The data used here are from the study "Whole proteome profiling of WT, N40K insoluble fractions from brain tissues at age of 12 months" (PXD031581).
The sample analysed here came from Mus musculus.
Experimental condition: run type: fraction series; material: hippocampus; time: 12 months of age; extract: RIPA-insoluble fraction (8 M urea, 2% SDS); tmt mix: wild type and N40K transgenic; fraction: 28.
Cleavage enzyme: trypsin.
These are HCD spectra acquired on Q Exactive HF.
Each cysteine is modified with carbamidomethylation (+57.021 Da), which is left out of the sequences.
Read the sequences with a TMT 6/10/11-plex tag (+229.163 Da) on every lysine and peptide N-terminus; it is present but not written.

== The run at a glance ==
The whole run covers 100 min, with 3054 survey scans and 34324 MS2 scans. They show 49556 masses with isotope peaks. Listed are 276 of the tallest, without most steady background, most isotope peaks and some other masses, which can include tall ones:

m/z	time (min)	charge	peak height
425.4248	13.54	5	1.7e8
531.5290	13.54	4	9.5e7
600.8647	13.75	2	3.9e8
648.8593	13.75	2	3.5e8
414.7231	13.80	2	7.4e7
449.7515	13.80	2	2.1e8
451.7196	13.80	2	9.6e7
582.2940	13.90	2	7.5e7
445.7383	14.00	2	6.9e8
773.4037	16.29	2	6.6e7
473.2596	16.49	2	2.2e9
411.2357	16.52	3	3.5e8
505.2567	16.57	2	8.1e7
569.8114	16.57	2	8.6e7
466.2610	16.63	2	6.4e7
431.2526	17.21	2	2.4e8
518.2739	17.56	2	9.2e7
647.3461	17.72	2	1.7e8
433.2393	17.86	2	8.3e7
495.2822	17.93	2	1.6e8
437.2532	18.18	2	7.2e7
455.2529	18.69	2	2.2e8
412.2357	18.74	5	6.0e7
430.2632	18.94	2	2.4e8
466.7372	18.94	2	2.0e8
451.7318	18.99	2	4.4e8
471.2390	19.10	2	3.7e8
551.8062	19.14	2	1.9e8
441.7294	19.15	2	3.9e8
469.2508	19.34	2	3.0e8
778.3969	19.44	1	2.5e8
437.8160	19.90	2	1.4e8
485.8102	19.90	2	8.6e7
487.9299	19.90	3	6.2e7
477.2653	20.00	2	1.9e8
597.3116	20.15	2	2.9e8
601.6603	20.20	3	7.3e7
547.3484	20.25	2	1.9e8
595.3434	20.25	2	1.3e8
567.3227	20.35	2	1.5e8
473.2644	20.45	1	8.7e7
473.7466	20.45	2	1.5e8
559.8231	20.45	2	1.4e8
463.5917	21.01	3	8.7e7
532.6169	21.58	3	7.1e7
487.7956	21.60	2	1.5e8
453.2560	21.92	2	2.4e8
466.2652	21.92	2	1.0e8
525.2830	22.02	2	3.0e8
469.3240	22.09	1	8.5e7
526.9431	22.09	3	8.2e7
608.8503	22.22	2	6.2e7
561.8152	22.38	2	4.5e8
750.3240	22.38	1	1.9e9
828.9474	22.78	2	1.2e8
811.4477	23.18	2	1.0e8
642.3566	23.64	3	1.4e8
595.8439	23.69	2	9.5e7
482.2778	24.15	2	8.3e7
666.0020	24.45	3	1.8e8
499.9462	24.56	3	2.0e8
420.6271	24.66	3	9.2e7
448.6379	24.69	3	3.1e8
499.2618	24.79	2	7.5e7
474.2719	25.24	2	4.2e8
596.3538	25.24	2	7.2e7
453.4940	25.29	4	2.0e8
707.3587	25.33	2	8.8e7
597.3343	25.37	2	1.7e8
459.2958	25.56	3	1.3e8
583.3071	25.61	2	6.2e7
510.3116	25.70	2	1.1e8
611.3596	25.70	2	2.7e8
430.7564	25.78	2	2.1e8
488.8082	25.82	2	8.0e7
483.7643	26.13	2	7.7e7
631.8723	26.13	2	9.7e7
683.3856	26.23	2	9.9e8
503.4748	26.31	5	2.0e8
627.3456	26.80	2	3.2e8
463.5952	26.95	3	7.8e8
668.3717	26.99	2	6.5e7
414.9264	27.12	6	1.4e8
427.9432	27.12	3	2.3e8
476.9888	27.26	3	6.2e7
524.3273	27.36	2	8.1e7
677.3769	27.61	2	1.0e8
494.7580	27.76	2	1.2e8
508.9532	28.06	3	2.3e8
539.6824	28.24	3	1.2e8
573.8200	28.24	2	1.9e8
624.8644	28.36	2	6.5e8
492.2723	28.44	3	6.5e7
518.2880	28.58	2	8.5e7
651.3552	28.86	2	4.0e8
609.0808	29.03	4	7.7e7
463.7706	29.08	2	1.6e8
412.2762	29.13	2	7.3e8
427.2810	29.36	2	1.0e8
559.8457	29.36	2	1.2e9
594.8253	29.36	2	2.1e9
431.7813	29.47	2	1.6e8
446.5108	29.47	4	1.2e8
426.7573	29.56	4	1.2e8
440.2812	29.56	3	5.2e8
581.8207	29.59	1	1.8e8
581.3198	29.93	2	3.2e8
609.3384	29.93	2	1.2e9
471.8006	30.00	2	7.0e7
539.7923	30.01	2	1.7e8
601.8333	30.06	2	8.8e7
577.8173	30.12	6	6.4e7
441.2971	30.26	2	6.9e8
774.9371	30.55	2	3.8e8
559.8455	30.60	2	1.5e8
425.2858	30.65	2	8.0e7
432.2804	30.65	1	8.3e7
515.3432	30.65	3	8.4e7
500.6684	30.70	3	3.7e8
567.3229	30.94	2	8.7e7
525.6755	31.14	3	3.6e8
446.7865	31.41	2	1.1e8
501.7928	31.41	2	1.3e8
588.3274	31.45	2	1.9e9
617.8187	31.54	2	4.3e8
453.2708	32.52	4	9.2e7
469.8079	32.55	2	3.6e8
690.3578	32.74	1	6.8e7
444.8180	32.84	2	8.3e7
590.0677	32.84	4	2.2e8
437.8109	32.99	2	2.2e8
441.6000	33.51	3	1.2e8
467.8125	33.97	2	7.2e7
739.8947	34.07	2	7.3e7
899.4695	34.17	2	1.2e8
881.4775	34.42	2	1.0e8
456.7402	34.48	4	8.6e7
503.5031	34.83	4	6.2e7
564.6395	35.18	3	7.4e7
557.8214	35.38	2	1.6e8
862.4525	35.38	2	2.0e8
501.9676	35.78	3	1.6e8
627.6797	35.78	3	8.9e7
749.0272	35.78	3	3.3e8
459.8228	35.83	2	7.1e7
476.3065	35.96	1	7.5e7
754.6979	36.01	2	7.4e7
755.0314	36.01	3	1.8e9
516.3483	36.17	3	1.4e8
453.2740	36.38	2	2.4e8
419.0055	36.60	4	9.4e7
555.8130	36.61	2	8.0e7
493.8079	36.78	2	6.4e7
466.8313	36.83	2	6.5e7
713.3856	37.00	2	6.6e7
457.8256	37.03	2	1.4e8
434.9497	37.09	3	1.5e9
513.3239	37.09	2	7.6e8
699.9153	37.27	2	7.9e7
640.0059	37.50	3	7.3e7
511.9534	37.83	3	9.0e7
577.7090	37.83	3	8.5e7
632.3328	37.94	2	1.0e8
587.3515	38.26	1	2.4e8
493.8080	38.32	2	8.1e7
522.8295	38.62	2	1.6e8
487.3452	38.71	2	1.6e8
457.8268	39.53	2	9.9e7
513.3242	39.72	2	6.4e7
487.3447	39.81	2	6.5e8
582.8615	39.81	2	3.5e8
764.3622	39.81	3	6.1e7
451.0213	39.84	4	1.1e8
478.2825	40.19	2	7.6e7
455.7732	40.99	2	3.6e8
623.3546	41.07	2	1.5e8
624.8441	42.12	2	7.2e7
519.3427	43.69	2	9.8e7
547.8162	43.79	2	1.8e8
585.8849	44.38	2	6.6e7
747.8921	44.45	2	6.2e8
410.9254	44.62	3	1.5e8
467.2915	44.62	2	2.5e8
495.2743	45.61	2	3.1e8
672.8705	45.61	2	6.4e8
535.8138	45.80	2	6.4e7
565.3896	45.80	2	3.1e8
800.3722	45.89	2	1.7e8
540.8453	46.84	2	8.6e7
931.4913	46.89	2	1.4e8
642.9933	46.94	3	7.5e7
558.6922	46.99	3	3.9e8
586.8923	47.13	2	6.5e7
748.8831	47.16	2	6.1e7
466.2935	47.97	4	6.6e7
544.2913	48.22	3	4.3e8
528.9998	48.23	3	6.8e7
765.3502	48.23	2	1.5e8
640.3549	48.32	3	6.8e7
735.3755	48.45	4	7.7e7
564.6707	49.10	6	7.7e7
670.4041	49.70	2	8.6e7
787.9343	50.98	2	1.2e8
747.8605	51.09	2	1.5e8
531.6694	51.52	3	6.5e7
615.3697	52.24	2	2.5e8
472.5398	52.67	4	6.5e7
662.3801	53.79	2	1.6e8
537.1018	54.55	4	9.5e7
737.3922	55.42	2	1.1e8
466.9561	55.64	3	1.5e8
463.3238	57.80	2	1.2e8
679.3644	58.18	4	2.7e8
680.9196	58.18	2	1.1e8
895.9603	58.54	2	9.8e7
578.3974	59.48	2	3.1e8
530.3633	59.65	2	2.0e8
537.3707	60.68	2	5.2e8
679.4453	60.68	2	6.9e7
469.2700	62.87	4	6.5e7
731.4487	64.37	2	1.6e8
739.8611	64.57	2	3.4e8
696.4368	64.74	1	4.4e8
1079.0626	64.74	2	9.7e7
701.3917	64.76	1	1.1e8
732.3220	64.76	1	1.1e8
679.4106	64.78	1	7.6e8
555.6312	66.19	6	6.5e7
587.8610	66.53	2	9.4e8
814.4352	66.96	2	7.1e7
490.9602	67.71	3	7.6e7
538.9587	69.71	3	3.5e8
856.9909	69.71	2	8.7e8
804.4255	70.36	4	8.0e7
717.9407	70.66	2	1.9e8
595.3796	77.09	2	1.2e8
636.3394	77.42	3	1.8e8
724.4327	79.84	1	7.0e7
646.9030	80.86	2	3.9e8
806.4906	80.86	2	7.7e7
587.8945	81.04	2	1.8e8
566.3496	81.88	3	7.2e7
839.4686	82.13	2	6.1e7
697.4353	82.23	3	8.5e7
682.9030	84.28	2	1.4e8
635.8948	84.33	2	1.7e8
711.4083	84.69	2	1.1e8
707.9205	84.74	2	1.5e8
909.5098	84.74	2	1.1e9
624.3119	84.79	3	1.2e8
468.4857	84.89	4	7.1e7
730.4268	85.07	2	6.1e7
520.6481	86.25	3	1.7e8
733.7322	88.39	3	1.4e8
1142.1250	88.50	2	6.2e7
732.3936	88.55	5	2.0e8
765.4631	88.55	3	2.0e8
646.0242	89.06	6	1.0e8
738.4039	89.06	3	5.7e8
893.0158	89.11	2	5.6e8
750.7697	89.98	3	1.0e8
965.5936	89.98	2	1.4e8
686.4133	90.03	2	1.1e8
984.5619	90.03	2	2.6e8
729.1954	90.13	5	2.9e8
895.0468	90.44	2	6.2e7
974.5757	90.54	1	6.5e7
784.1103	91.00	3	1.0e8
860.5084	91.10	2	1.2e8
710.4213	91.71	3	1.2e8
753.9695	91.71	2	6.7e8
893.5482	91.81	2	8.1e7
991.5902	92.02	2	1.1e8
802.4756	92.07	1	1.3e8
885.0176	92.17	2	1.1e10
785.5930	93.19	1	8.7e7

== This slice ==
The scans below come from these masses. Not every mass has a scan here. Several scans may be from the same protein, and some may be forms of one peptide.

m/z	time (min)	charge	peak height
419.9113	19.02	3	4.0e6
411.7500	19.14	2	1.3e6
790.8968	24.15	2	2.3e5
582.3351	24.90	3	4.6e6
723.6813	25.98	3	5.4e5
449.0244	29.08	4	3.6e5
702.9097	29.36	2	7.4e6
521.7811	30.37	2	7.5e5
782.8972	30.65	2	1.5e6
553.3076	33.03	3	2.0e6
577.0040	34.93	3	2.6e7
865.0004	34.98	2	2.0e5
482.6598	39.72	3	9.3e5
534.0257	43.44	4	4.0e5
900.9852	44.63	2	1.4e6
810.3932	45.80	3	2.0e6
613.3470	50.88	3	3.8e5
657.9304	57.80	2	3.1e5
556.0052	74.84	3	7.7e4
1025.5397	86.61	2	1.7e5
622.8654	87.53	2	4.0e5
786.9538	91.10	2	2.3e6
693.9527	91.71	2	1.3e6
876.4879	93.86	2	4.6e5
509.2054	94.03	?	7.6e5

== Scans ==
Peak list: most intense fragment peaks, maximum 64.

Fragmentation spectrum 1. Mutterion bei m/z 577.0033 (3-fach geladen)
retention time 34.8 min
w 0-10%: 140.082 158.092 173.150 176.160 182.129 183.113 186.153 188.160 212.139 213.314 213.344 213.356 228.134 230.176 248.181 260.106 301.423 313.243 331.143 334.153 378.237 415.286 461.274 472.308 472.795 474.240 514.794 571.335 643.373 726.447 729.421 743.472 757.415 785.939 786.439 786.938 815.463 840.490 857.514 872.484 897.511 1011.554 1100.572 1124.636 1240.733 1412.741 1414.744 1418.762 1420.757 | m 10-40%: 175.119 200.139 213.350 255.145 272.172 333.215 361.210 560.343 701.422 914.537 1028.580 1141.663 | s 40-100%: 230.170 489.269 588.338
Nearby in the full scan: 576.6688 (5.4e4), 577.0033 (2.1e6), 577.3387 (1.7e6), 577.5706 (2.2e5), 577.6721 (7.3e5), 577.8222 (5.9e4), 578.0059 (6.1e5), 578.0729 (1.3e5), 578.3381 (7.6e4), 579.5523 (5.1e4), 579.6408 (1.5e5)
Fragment annotation: y1 (175.119); y2 (272.172); y5 (743.472); y6 (857.514); y7 (914.537); y8 (1028.580); y8++ (514.794); y9 (1141.663); y9++ (571.335); y10 (1240.733); b1 (361.210); b2 (489.269); b3 (588.338); b4 (701.422); b5 (815.463); b6 (872.484); b9 (1100.572); b10++ (729.421); y1-NH3 (158.092); y2-NH3 (255.145); y5-NH3 (726.447); y6-NH3 (840.490); y7-NH3 (897.511); y8-NH3 (1011.554); y9-NH3 (1124.636); a1 (333.215); a2 (461.274); a3 (560.343); internal QV-CO (200.139); internal QV (228.134); internal GK (415.286); internal GGK (472.308); cleaved tag (230.170)
Best hit: MQVLNGNGGKPR
Assignment confidence: 99%
From: Connector enhancer of kinase suppressor of ras 2 (Cnksr2, Q80YA9)

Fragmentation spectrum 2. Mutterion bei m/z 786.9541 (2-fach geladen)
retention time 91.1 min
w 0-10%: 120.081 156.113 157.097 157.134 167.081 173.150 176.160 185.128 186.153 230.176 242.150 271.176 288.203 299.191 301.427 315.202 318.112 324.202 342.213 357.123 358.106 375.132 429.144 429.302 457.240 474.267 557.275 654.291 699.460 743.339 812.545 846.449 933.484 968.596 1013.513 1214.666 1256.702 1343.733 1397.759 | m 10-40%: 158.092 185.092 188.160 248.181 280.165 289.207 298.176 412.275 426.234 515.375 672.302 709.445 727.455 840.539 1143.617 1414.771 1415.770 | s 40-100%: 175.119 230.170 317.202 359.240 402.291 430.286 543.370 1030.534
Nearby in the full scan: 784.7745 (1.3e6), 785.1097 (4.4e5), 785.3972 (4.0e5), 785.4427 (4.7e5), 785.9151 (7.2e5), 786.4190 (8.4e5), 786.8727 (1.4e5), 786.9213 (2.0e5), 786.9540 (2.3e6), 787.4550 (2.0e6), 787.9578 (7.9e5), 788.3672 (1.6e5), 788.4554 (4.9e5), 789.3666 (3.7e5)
Fragment annotation: y1 (175.119); y2 (288.203); y3 (359.240); y4 (474.267); y7 (846.449); y8 (933.484); y9 (1030.534); y10 (1143.617); y11 (1256.702); b1 (317.202); b2 (430.286); b3 (543.370); b5 (727.455); b6 (840.539); b7 (968.596); b9 (1214.666); y1-NH3 (158.092); y2-NH3 (271.176); y3-NH3 (342.213); y4-NH3 (457.240); y9-NH3 (1013.513); b2-H2O (412.275); b5-H2O (709.445); a1 (289.207); a2 (402.291); a3 (515.375); a5 (699.460); a6 (812.545); internal PS-CO (157.097); internal AL-CO (157.134); internal PS-H2O (167.081); internal PS (185.092); internal AL (185.128); internal LQ (242.150); internal LPS-H2O (280.165); internal LPS (298.176); internal MDA (318.112); internal QMD (375.132); internal PSLQ (426.234); internal PSLQM (557.275); internal PSLQMD (672.302); cleaved tag (230.170)
Best hit: SLLPSLQMDALR
Assignment confidence: 99%
From: Connector enhancer of kinase suppressor of ras 2 (Cnksr2, Q80YA9)

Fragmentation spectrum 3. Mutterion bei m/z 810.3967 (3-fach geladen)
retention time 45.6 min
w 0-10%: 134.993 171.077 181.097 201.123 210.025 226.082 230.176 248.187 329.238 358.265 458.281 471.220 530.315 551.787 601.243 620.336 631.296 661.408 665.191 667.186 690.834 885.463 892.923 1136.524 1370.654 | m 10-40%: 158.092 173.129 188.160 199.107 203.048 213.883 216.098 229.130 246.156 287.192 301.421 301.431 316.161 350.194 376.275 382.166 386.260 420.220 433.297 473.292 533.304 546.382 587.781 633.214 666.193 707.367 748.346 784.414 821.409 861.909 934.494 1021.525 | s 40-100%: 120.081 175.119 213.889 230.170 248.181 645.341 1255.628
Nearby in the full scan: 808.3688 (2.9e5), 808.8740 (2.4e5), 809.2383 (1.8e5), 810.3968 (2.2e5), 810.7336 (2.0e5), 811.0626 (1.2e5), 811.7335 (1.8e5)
Fragment annotation: y1 (175.119); y2 (246.156); y4 (420.220); y5 (533.304); y6 (620.336); y7 (707.367); y8 (821.409); y9 (934.494); y10 (1021.525); y12 (1255.628); y13 (1370.654); y16++ (892.923); b1 (287.192); b2 (386.260); b3 (473.292); b4 (530.315); b5 (645.341); b9++ (587.781); b10++ (631.296); b12++ (748.346); b14++ (861.909); y1-NH3 (158.092); y2-NH3 (229.130); y3-NH3 (316.161); b6-NH3 (784.414); a2 (358.265); internal SL-CO (173.129); internal SL (201.123); immonium F (120.081); cleaved tag (230.170)
Best hit: GVSGDREEN[Deamidated]SFSLNSSISSAR
Assignment confidence: 99%
From: Microtubule-associated protein 2 (Map2, P20357)

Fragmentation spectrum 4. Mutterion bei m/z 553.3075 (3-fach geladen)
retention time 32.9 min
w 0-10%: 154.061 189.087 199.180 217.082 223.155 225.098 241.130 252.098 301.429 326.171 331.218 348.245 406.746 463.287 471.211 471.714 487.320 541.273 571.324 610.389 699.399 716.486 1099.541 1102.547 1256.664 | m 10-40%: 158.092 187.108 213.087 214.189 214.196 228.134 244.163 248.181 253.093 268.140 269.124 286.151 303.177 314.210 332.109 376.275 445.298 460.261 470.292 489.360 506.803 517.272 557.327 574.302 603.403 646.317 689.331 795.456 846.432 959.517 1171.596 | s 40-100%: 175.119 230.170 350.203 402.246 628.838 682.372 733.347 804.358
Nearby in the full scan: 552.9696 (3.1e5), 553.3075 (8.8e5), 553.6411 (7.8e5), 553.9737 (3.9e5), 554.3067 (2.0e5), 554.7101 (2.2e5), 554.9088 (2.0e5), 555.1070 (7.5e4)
Fragment annotation: y1 (175.119); y2 (303.177); y3 (402.246); y4 (517.272); y5 (646.317); y6 (733.347); y7 (846.432); y8 (959.517); y10 (1171.596); b1 (331.218); b2 (487.320); b2++ (244.163); b4 (699.399); b4++ (350.203); b5++ (406.746); b6++ (463.287); b7++ (506.803); b8++ (571.324); b9 (1256.664); b9++ (628.838); y1-NH3 (158.092); y2-NH3 (286.151); b2-NH3 (470.292); b4-NH3 (682.372); b5-NH3 (795.456); internal SE-CO (189.087); internal PD (213.087); internal SE (217.082); internal VQ (228.134); internal PDL (326.171); internal SED (332.109); cleaved tag (230.170)
Best hit: TRPDLISEDVQR
Assignment confidence: 99%
From: Rho guanine nucleotide exchange factor 1 (Arhgef1, Q61210)

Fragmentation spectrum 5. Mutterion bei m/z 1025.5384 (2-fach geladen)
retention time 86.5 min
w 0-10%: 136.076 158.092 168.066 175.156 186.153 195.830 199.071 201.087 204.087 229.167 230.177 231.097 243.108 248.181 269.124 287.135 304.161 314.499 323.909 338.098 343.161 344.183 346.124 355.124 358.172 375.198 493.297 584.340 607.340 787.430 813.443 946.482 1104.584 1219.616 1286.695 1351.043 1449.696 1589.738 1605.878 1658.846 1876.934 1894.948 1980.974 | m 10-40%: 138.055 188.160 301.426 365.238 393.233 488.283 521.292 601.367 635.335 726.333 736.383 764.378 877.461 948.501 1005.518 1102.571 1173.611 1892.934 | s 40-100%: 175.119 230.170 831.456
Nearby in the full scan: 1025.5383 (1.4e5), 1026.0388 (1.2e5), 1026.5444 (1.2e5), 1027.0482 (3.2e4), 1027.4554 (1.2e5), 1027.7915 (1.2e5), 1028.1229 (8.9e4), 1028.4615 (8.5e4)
Fragment annotation: y1 (175.119); y2 (304.161); y3 (375.198); y4 (488.283); y5 (601.367); y7 (831.456); y8 (946.482); y10 (1102.571); y11 (1173.611); y12 (1286.695); b1 (393.233); b2 (521.292); b3 (635.335); b4 (764.378); b5 (877.461); b6 (948.501); b7 (1005.518); b8 (1104.584); b9 (1219.616); b11 (1449.696); y1-NH3 (158.092); y2-NH3 (287.135); y3-NH3 (358.172); y5-NH3 (584.340); y7-H2O (813.443); b13-NH3 (1658.846); a1 (365.238); a2 (493.297); a3 (607.340); a4 (736.383); internal AE (201.087); internal TE (231.097); internal QN (243.108); internal AGVD (343.161); internal TEL (344.183); internal DTE (346.124); immonium Y (136.076); cleaved tag (230.170)
Best hit: YQNELAGVDTELLAER
Assignment confidence: 99%
From: Nonsense-mediated mRNA decay factor SMG5 (Smg5, Q6ZPY2)

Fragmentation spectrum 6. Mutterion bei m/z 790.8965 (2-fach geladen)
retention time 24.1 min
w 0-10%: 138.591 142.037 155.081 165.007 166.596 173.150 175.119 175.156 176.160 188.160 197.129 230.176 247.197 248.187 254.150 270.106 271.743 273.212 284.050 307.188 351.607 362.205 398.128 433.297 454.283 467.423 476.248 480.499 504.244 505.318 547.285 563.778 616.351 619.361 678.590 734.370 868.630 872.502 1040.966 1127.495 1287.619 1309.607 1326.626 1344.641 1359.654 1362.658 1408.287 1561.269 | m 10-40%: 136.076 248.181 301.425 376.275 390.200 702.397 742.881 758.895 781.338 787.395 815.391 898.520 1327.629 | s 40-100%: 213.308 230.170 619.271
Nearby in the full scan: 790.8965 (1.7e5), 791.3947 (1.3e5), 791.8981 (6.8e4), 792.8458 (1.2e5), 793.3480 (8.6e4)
Fragment annotation: y1 (376.275); y2 (505.318); y3 (619.361); b1 (390.200); b2 (504.244); b3 (619.271); b5 (815.391); y4-CH4SO (702.397); y6-CH4SO (898.520); a1 (362.205); a2 (476.248); a5 (787.395); parent-CH4SO++ (758.895); cleaved tag (230.170)
Best hit: CNDPVM[Oxidation]NEK
Assignment confidence: 99%
From: Connector enhancer of kinase suppressor of ras 2 (Cnksr2, Q80YA9)

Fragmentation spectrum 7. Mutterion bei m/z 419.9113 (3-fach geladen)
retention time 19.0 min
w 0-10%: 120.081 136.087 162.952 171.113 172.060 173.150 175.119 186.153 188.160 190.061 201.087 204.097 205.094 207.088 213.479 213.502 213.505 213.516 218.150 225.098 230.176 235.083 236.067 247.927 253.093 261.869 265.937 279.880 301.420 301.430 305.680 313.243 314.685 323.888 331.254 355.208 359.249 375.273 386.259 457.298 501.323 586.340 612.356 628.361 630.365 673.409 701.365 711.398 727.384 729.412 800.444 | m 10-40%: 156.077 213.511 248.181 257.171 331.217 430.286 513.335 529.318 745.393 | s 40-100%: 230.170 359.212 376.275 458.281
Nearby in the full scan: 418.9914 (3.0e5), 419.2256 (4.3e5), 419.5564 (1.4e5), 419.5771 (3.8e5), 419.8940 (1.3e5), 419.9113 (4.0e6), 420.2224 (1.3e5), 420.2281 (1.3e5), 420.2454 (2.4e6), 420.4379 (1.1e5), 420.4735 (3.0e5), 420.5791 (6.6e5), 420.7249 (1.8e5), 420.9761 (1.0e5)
Fragment annotation: y1 (376.275); y2 (513.335); y2++ (257.171); y3 (628.361); y3++ (314.685); y4 (729.412); y5 (800.444); b1 (359.212); b2 (458.281); b3 (529.318); b4 (630.365); b5 (745.393); y1-NH3 (359.249); y3-H2O++ (305.680); y4-H2O (711.398); b4-H2O (612.356); b5-H2O (727.384); a1 (331.217); a2 (430.286); a3 (501.323); internal VA (171.113); internal DH-CO (225.098); internal DH (253.093); cleaved tag (230.170)
Best hit: EVATDHK
Assignment confidence: 99%
From: Rho guanine nucleotide exchange factor 1 (Arhgef1, Q61210)

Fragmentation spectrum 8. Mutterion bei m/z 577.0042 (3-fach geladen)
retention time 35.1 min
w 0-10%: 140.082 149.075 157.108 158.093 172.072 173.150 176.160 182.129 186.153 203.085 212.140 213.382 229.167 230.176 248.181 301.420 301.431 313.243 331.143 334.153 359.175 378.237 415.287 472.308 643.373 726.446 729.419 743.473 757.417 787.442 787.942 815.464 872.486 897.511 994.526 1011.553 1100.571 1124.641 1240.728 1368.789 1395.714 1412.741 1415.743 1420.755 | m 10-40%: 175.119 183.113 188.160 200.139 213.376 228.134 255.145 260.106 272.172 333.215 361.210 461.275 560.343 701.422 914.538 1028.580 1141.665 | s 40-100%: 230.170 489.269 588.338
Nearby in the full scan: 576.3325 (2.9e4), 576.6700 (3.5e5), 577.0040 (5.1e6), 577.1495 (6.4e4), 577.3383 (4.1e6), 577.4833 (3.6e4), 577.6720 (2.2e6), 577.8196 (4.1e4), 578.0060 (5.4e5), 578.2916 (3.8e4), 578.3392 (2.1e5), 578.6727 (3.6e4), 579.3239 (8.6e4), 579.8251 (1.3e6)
The same precursor as scan 1 and at about the same time. Recurring here: scan 1's b10++, y1, y2, y5, y7, y8, y9 and y10.
Fragment annotation: y1 (175.119); y2 (272.172); y5 (743.473); y7 (914.538); y8 (1028.580); y9 (1141.665); y10 (1240.728); y11 (1368.789); b1 (361.210); b2 (489.269); b3 (588.338); b4 (701.422); b5 (815.464); b6 (872.486); b9 (1100.571); b10++ (729.419); y1-H2O (157.108); y1-NH3 (158.093); y2-NH3 (255.145); y5-NH3 (726.446); y7-NH3 (897.511); y8-NH3 (1011.553); y9-NH3 (1124.641); a1 (333.215); a2 (461.275); a3 (560.343); internal NG (172.072); internal QV-CO (200.139); internal QV (228.134); internal GK (415.287); internal GGK (472.308); cleaved tag (230.170)
Best hit: MQVLNGNGGKPR
Assignment confidence: 99%
From: Connector enhancer of kinase suppressor of ras 2 (Cnksr2, Q80YA9)

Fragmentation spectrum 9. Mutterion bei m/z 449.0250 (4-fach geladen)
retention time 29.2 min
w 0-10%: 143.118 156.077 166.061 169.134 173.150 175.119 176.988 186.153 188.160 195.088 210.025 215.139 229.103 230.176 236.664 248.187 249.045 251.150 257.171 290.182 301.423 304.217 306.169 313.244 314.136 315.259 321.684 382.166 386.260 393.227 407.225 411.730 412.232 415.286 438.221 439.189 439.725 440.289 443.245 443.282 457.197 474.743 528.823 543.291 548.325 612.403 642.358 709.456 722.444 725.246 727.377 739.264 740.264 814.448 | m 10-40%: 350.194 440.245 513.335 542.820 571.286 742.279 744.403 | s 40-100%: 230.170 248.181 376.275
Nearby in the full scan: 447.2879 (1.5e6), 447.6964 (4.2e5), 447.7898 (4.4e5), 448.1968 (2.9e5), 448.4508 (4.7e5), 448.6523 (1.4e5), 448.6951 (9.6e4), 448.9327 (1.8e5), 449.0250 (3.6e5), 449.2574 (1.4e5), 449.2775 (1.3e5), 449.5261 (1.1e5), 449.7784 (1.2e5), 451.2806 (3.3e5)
Fragment annotation: y1 (376.275); y2 (513.335); y2++ (257.171); y3 (612.403); y4 (709.456); b3 (571.286); b5 (727.377); b6++ (542.820); a3 (543.291); cleaved tag (230.170)
Best hit: GHM[Oxidation]VGKPVHK
Assignment confidence: 98%
From: Connector enhancer of kinase suppressor of ras 2 (Cnksr2, Q80YA9)

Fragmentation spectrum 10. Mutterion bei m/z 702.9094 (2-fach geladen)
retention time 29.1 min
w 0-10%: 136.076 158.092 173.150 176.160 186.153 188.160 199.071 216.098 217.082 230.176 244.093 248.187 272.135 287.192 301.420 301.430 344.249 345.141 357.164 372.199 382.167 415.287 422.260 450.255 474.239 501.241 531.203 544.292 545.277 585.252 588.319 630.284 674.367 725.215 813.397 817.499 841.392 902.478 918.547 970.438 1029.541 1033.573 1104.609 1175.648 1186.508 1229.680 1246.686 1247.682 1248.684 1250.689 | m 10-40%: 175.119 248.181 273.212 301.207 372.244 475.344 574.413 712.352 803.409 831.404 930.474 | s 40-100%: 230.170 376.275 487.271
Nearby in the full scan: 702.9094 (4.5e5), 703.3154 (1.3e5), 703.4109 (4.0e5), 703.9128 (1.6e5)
Fragment annotation: y1 (376.275); y2 (475.344); y3 (574.413); y5 (817.499); y6 (918.547); y7 (1033.573); y8 (1104.609); b1 (301.207); b2 (372.244); b3 (487.271); b4 (588.319); b6 (831.404); b7 (930.474); b8 (1029.541); y8-NH3++ (544.292); b6-H2O (813.397); a1 (273.212); a2 (344.249); a6 (803.409); a7 (902.478); internal DT-H2O (199.071); internal TN (216.098); internal DT (217.082); internal NE (244.093); internal TNE (345.141); cleaved tag (230.170)
Best hit: AADTNEVVK
Assignment confidence: 99%
From: Inositol polyphosphate-5-phosphatase A (Inpp5a, Q7TNC9)

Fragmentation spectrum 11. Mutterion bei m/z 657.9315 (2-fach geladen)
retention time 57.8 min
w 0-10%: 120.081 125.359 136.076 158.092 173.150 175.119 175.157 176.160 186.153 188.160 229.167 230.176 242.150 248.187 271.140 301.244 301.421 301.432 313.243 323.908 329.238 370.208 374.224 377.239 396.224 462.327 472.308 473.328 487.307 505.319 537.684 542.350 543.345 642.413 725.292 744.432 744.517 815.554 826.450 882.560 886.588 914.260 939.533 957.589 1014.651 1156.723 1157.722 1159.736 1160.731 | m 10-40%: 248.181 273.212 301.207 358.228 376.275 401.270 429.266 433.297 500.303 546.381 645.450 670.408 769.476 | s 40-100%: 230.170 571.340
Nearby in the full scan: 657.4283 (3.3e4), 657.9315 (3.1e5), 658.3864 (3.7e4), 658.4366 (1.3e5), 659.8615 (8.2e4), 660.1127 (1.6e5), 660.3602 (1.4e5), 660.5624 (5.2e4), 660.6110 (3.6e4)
Fragment annotation: y1 (376.275); y2 (433.297); y3 (546.381); y4 (645.450); y5 (744.517); y6 (815.554); y7 (886.588); y9 (1014.651); b1 (301.207); b2 (358.228); b3 (429.266); b4 (500.303); b5 (571.340); b6 (670.408); b7 (769.476); b8 (882.560); a1 (273.212); a3 (401.270); a4 (472.308); a5 (543.345); a6 (642.413); internal AAV (242.150); internal GAAA (271.140); cleaved tag (230.170)
Best hit: AGAAAVVLGK
Assignment confidence: 99%
From: Kelch domain-containing protein 8B (Klhdc8b, Q9D2D9)

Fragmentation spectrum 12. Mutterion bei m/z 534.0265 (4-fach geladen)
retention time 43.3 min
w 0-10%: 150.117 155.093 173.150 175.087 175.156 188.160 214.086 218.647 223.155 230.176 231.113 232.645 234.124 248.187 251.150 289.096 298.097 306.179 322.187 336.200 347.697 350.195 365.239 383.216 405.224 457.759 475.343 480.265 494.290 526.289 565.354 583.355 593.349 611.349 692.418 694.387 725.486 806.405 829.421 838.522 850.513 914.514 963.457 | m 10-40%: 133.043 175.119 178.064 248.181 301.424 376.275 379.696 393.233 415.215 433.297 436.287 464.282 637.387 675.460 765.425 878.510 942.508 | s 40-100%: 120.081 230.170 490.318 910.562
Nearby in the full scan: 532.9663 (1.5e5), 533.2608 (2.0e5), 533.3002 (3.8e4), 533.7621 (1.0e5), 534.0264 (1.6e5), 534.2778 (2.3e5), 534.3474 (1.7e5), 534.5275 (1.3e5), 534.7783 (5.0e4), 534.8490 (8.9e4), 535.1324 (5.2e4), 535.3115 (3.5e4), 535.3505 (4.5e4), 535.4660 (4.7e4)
Fragment annotation: y1 (376.275); y2 (433.297); y3 (490.318); y4 (637.387); b2 (464.282); b2++ (232.645); b3 (611.349); b3++ (306.179); b4++ (379.696); b5 (829.421); b5++ (415.215); b6 (942.508); b4-CH4SO (694.387); b5-CH4SO (765.425); b6-CH4SO (878.510); a2 (436.287); a3 (583.355); a6 (914.514); internal LH-CO (223.155); internal LH (251.150); internal CQ (289.096); internal HC (298.097); internal ALH (322.187); immonium F (120.081); immonium C(cam) (133.043); cleaved tag (230.170)
Best hit: PHFM[Oxidation]ALHCQEFGGK
Assignment confidence: 99%
From: Inositol polyphosphate-5-phosphatase A (Inpp5a, Q7TNC9)

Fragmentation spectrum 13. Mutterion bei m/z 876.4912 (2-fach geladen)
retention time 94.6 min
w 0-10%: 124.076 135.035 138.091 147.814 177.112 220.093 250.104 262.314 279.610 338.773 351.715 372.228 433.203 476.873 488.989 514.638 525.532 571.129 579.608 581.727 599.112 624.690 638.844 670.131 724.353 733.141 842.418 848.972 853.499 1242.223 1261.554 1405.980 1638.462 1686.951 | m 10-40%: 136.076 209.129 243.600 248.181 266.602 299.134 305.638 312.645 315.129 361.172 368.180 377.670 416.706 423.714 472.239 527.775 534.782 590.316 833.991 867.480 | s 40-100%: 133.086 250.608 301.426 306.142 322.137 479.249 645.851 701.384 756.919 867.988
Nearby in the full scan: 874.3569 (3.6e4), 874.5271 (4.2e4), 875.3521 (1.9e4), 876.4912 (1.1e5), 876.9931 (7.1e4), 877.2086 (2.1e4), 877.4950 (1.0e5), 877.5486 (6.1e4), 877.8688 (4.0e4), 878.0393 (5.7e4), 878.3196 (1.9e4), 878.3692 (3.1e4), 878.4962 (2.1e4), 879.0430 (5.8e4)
Fragment annotation: no assignments
Best hit: no reliable match

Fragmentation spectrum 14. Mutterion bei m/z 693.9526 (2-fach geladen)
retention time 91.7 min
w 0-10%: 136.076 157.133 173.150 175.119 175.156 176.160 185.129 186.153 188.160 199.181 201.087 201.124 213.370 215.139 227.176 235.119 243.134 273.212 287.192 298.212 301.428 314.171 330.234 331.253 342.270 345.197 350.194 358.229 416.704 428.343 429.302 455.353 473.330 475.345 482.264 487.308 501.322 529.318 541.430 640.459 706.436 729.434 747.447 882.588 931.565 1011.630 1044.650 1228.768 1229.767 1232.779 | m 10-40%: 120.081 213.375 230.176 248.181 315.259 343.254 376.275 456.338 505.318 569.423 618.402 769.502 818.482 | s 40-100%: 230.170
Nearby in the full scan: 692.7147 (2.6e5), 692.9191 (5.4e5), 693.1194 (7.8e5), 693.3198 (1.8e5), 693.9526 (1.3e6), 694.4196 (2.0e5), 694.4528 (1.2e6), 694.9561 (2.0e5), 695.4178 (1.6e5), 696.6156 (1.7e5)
Fragment annotation: y1 (376.275); y2 (505.318); y3 (618.402); y4 (747.447); y5 (818.482); y6 (931.565); y7 (1044.650); b1 (343.254); b2 (456.338); b3 (569.423); b4 (640.459); b5 (769.502); b6 (882.588); b7 (1011.630); y2-H2O (487.308); y4-H2O (729.434); a1 (315.259); a2 (428.343); a3 (541.430); internal LA-CO (157.133); internal LA (185.129); internal LL-CO (199.181); internal AE (201.087); internal EL-CO (215.139); internal LL (227.176); internal EL (243.134); internal LLA (298.212); internal LAE (314.171); cleaved tag (230.170)
Best hit: LLLAELEK
Assignment confidence: 99%
From: Inositol hexakisphosphate and diphosphoinositol-pentakisphosphate kinase 1 (Ppip5k1, A2ARP1)

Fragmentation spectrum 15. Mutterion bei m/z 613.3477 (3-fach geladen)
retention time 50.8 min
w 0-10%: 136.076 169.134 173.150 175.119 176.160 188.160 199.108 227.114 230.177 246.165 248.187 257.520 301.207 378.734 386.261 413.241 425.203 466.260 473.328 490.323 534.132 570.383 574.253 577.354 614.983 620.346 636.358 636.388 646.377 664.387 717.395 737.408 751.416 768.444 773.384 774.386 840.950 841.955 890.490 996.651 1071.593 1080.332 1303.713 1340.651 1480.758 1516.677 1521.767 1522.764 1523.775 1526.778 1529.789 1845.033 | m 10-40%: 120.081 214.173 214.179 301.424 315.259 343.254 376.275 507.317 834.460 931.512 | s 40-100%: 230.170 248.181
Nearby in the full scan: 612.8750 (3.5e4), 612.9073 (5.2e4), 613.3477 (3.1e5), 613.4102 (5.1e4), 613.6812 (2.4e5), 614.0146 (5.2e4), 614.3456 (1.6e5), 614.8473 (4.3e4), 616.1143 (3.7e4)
Fragment annotation: y1 (376.275); y2 (507.317); y3 (636.358); y4 (737.408); y5 (834.460); y6 (931.512); y6++ (466.260); b1 (343.254); b2 (490.323); b3 (577.354); b4 (664.387); b5 (751.416); b4-H2O (646.377); b6-NH3 (890.490); a1 (315.259); a4 (636.388); internal PPTE (425.203); immonium F (120.081); cleaved tag (230.170)
Best hit: LFSSSRPPTEMK
Assignment confidence: 99%
From: Inositol hexakisphosphate and diphosphoinositol-pentakisphosphate kinase 1 (Ppip5k1, A2ARP1)

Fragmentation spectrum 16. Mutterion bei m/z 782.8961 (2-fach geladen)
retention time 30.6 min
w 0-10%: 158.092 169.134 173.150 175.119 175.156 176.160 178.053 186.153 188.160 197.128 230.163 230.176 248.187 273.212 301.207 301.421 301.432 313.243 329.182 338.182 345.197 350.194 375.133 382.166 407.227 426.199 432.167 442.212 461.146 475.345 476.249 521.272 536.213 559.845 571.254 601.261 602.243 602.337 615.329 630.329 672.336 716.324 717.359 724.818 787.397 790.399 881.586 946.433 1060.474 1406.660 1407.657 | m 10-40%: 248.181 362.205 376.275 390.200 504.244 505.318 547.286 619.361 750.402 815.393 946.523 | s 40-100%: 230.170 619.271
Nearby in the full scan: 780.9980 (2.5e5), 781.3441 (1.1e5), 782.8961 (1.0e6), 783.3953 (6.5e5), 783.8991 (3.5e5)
Against scan 6, the neutral mass is about 16.00 Da lighter. Shared peaks include scan 6's b1, b2, b3, b5, y1, y2 and y3.
Fragment annotation: y1 (376.275); y2 (505.318); y3 (619.361); y4 (750.402); y6 (946.523); b1 (390.200); b2 (504.244); b3 (619.271); b4 (716.324); b5 (815.393); b6 (946.433); b7 (1060.474); y3-NH3 (602.337); b3-H2O (601.261); b3-NH3 (602.243); a1 (362.205); a2 (476.249); a5 (787.397); internal PV-CO (169.134); internal PV (197.128); internal MNE (375.133); internal NDPV (426.199); internal PVMN (442.212); internal PVMNE (571.254); cleaved tag (230.170)
Best hit: CNDPVMNEK
Assignment confidence: 99%
From: Connector enhancer of kinase suppressor of ras 2 (Cnksr2, Q80YA9)

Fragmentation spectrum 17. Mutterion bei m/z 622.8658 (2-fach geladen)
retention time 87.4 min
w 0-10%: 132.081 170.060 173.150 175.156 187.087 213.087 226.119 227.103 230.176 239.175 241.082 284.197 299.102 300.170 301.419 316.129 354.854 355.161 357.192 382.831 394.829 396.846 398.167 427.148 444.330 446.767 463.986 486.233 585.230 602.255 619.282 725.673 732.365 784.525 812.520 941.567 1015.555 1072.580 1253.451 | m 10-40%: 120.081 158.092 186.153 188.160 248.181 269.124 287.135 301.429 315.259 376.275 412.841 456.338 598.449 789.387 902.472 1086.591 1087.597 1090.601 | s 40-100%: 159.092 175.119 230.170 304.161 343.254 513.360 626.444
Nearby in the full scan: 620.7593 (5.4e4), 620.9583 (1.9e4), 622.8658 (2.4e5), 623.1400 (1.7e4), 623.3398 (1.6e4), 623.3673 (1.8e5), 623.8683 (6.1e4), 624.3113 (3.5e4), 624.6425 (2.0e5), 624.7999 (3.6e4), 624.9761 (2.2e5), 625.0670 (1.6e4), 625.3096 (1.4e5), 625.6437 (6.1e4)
Fragment annotation: y1 (175.119); y2 (304.161); y4 (619.282); y5 (732.365); y6 (789.387); y7 (902.472); b1 (343.254); b2 (456.338); b3 (513.360); b4 (626.444); b5 (812.520); b6 (941.567); y1-NH3 (158.092); y2-NH3 (287.135); y4-NH3 (602.255); a1 (315.259); a4 (598.449); a5 (784.525); internal LGL (284.197); internal LW (300.170); internal WE (316.129); internal GLW (357.192); internal GLWE (486.233); immonium W (159.092); cleaved tag (230.170)
Best hit: LLGLWEER
Assignment confidence: 99%
From: Spectrin beta chain (Sptbn4, Q8VIE5)

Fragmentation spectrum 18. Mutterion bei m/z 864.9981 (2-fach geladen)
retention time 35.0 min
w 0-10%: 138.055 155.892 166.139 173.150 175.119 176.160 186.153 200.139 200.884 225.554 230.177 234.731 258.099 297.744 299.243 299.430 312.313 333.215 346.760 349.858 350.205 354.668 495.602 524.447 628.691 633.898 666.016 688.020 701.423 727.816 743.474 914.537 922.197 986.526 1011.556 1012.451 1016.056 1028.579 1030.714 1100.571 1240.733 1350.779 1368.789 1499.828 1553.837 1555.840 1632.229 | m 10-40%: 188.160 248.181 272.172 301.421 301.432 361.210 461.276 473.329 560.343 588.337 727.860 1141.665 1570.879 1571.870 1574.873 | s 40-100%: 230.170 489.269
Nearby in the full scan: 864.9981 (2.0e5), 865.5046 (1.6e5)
Same neutral mass as scan 1, in a different charge state and at about the same time. Recurring here: that scan's b9, y1, y2, y5, y7, y8, y9 and y10.
Fragment annotation: y1 (175.119); y2 (272.172); y5 (743.474); y7 (914.537); y8 (1028.579); y9 (1141.665); y10 (1240.733); y11 (1368.789); b1 (361.210); b2 (489.269); b3 (588.337); b4 (701.423); b7 (986.526); b9 (1100.571); y8-NH3 (1011.556); a1 (333.215); a2 (461.276); a3 (560.343); cleaved tag (230.170)
Best hit: MQVLNGNGGKPR
Assignment confidence: 99%
From: Connector enhancer of kinase suppressor of ras 2 (Cnksr2, Q80YA9)

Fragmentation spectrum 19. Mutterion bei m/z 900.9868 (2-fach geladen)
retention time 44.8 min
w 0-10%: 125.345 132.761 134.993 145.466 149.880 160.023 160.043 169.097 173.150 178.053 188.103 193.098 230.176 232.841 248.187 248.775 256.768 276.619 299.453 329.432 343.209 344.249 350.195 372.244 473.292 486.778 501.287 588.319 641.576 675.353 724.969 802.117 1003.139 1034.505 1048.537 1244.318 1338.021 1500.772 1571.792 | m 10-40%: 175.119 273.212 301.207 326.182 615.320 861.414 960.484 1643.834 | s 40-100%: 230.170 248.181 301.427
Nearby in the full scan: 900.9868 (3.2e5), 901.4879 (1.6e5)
Fragment annotation: y1 (175.119); y3 (343.209); y6 (615.320); y15 (1500.772); b1 (301.207); b2 (372.244); b3 (501.287); b4 (588.319); b5 (675.353); b7 (861.414); b8 (960.484); y3-NH3 (326.182); a1 (273.212); a2 (344.249); a3 (473.292); cleaved tag (230.170)
Best hit: AAESSGEVLINASPAR
Assignment confidence: 99%
From: IQ motif and SEC7 domain-containing protein 3 (Iqsec3, Q3UHJ6)

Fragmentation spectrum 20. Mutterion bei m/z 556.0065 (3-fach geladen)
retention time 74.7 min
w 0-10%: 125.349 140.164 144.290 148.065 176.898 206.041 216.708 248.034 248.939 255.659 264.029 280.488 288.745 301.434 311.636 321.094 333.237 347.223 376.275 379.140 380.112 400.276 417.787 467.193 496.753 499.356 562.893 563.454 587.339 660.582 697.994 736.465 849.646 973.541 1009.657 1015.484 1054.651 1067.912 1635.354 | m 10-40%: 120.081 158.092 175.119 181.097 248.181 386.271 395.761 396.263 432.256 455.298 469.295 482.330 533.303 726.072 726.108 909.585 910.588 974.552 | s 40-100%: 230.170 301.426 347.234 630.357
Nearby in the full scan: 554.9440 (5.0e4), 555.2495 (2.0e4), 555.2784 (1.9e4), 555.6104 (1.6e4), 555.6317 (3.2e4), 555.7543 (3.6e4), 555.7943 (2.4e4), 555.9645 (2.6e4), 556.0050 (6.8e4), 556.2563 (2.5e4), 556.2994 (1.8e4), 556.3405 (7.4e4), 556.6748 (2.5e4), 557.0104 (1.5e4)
Fragment annotation: y1 (175.119); y4 (432.256); y5 (533.303); y6 (630.357); y9 (973.541); b1 (386.271); b2 (499.356); b4++ (347.234); b5++ (395.761); b6++ (469.295); y1-NH3 (158.092); b2-NH3 (482.330); immonium F (120.081); cleaved tag (230.170)
Best hit: RLPPPFVPTLSGR
Assignment confidence: 99%
From: Serine/threonine-protein kinase N1 (Pkn1, P70268)

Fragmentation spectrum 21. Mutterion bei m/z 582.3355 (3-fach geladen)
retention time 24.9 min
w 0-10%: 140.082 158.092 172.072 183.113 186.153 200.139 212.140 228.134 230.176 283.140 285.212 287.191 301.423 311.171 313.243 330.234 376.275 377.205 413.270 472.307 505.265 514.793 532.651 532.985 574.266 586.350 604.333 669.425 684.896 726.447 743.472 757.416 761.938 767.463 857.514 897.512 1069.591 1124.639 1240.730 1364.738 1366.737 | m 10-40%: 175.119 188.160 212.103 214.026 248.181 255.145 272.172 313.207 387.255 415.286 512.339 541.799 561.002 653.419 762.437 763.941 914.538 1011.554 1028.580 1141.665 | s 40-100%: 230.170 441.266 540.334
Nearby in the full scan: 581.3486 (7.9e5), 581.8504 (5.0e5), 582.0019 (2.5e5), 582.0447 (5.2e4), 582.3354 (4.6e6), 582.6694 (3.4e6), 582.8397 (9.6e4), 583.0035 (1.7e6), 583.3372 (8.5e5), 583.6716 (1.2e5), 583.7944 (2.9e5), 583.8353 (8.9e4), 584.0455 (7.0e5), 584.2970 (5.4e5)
Relative to scan 8, the neutral mass is about 15.99 Da heavier. Recurring here: that scan's y1, y2, y5, y7, y8, y9 and y10. Moved by the same mass: scan 8's b1 to 377.205, b2 to 505.265, b3 to 604.333.
Fragment annotation: y1 (175.119); y2 (272.172); y5 (743.472); y6 (857.514); y7 (914.538); y8 (1028.580); y8++ (514.793); y9 (1141.665); y10 (1240.730); y11++ (684.896); b1 (377.205); b2 (505.265); b3 (604.333); y1-NH3 (158.092); y2-NH3 (255.145); y4-NH3 (669.425); y5-NH3 (726.447); y7-NH3 (897.512); y8-NH3 (1011.554); y9-NH3 (1124.639); b2-CH4SO (441.266); b3-CH4SO (540.334); b4-CH4SO (653.419); b5-CH4SO (767.463); parent-CH4SO+++ (561.002); internal GGK (472.307); internal GKP (512.339); internal NGGK (586.350); cleaved tag (230.170)
Best hit: M[Oxidation]QVLNGNGGKPR
Assignment confidence: 99%
From: Connector enhancer of kinase suppressor of ras 2 (Cnksr2, Q80YA9)

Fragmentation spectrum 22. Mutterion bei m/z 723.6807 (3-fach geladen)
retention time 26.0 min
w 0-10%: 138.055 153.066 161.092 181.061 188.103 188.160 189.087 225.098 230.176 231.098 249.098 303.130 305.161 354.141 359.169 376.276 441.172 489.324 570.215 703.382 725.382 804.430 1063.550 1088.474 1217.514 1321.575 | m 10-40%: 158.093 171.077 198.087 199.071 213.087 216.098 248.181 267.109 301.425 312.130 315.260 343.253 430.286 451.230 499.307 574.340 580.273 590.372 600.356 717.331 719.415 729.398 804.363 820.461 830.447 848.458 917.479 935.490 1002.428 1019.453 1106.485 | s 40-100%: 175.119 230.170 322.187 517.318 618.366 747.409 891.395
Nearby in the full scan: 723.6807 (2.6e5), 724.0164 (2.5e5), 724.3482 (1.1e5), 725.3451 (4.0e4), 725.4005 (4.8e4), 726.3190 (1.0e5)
Fragment annotation: y1 (175.119); y2 (322.187); y3 (451.230); y4 (580.273); y5 (717.331); y5++ (359.169); y6 (804.363); y7 (891.395); y8 (1019.453); y9 (1106.485); y11 (1321.575); b1 (343.253); b2 (430.286); b3 (517.318); b4 (618.366); b5 (747.409); b6 (848.458); b7 (935.490); b8 (1063.550); y1-NH3 (158.093); y2-NH3 (305.161); y8-NH3 (1002.428); y9-H2O (1088.474); y10-NH3 (1217.514); b3-H2O (499.307); b4-H2O (600.356); b5-H2O (729.398); b6-H2O (830.447); b7-H2O (917.479); a1 (315.260); a3 (489.324); a4 (590.372); a5 (719.415); a6 (820.461); internal ST-CO (161.092); internal ST-H2O (171.077); internal SQ-CO (188.103); internal ST (189.087); internal SQ-H2O (198.087); internal TE-H2O (213.087); internal SQ (216.098); internal SH (225.098); internal TE (231.098); internal HE-H2O (249.098); internal HE (267.109); internal SQS (303.130); internal SSH (312.130); internal SHE (354.141); internal SSHE (441.172); cleaved tag (230.170)
Best hit: LSSTETSQSQSSHEEFR
Assignment confidence: 99%
From: Connector enhancer of kinase suppressor of ras 2 (Cnksr2, Q80YA9)

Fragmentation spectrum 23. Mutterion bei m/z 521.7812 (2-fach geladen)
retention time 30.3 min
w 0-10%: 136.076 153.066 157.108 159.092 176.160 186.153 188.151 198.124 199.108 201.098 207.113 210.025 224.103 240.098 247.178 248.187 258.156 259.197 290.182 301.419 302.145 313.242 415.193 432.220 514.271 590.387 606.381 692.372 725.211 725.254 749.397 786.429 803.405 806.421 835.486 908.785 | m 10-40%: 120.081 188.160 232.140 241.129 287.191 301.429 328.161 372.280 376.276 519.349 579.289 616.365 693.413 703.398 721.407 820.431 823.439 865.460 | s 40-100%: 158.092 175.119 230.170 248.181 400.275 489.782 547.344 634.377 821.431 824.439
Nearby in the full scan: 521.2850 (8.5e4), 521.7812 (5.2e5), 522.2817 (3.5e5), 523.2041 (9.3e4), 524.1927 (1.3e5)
Fragment annotation: y1 (175.119); b1 (287.191); b2 (400.275); b3 (547.344); b4 (634.377); b5 (721.407); y1-H2O (157.108); y1-NH3 (158.092); y2-CH4SO (258.156); y4-CH4SO (432.220); y4-NH3++ (240.098); y5-CH4SO (579.289); y6-CH4SO (692.372); b4-H2O (616.365); b5-H2O (703.398); a1 (259.197); a2 (372.280); a3 (519.349); a4 (606.381); a5 (693.413); parent-CH4SO++ (489.782); immonium F (120.081); cleaved tag (230.170)
Best hit: GIFSSM[Oxidation]R
Assignment confidence: 98%
From: Isoform 2 of APC membrane recruitment protein 2 (Amer2, Q8CCJ4-2) (or a close relative)

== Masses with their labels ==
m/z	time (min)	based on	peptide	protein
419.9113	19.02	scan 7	EVATDHK	Arhgef1
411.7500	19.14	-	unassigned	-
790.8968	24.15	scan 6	CNDPVM[Oxidation]NEK	Cnksr2
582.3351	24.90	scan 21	M[Oxidation]QVLNGNGGKPR	Cnksr2
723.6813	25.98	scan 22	LSSTETSQSQSSHEEFR	Cnksr2
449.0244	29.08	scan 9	GHM[Oxidation]VGKPVHK	Cnksr2
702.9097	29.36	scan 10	AADTNEVVK	Inpp5a
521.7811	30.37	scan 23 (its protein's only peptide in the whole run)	GIFSSM[Oxidation]R	Amer2 (or a close relative) (rests on one peptide)
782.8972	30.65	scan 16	CNDPVMNEK	Cnksr2
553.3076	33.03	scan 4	TRPDLISEDVQR	Arhgef1
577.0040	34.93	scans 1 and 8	MQVLNGNGGKPR	Cnksr2
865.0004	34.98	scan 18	MQVLNGNGGKPR	Cnksr2
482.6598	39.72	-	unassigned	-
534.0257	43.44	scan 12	PHFM[Oxidation]ALHCQEFGGK	Inpp5a
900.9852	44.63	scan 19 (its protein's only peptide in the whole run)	AAESSGEVLINASPAR	Iqsec3 (rests on one peptide)
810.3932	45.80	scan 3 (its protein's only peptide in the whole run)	GVSGDREEN[Deamidated]SFSLNSSISSAR	Map2 (rests on one peptide)
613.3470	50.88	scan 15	LFSSSRPPTEMK	Ppip5k1
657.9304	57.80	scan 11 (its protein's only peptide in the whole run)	AGAAAVVLGK	Klhdc8b (rests on one peptide)
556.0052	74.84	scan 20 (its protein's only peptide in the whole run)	RLPPPFVPTLSGR	Pkn1 (rests on one peptide)
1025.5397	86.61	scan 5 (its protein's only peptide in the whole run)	YQNELAGVDTELLAER	Smg5 (rests on one peptide)
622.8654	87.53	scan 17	LLGLWEER	Sptbn4
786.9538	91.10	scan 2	SLLPSLQMDALR	Cnksr2
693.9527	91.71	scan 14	LLLAELEK	Ppip5k1
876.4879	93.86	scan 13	unassigned	-
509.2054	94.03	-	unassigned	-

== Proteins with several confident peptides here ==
- Scans 1, 2, 6, 8, 9, 16, 18, 21 and 22: 5 peptides of Connector enhancer of kinase suppressor of ras 2 (Cnksr2, Q80YA9). These scans cover residues 377-386, 510-521, 730-746, 832-843 and 941-949 of its 1032 residues.
- Scans 4 and 7: 2 peptides of Rho guanine nucleotide exchange factor 1 (Arhgef1, Q61210). These scans cover residues 123-134 and 716-722 of its 920 residues.
- Scans 10 and 12: 2 peptides of Inositol polyphosphate-5-phosphatase A (Inpp5a, Q7TNC9). These scans cover residues 46-59 and 257-265 of its 412 residues.
- Scans 14 and 15: 2 peptides of Inositol hexakisphosphate and diphosphoinositol-pentakisphosphate kinase 1 (Ppip5k1, A2ARP1). These scans cover residues 450-457 and 999-1010 of its 1436 residues.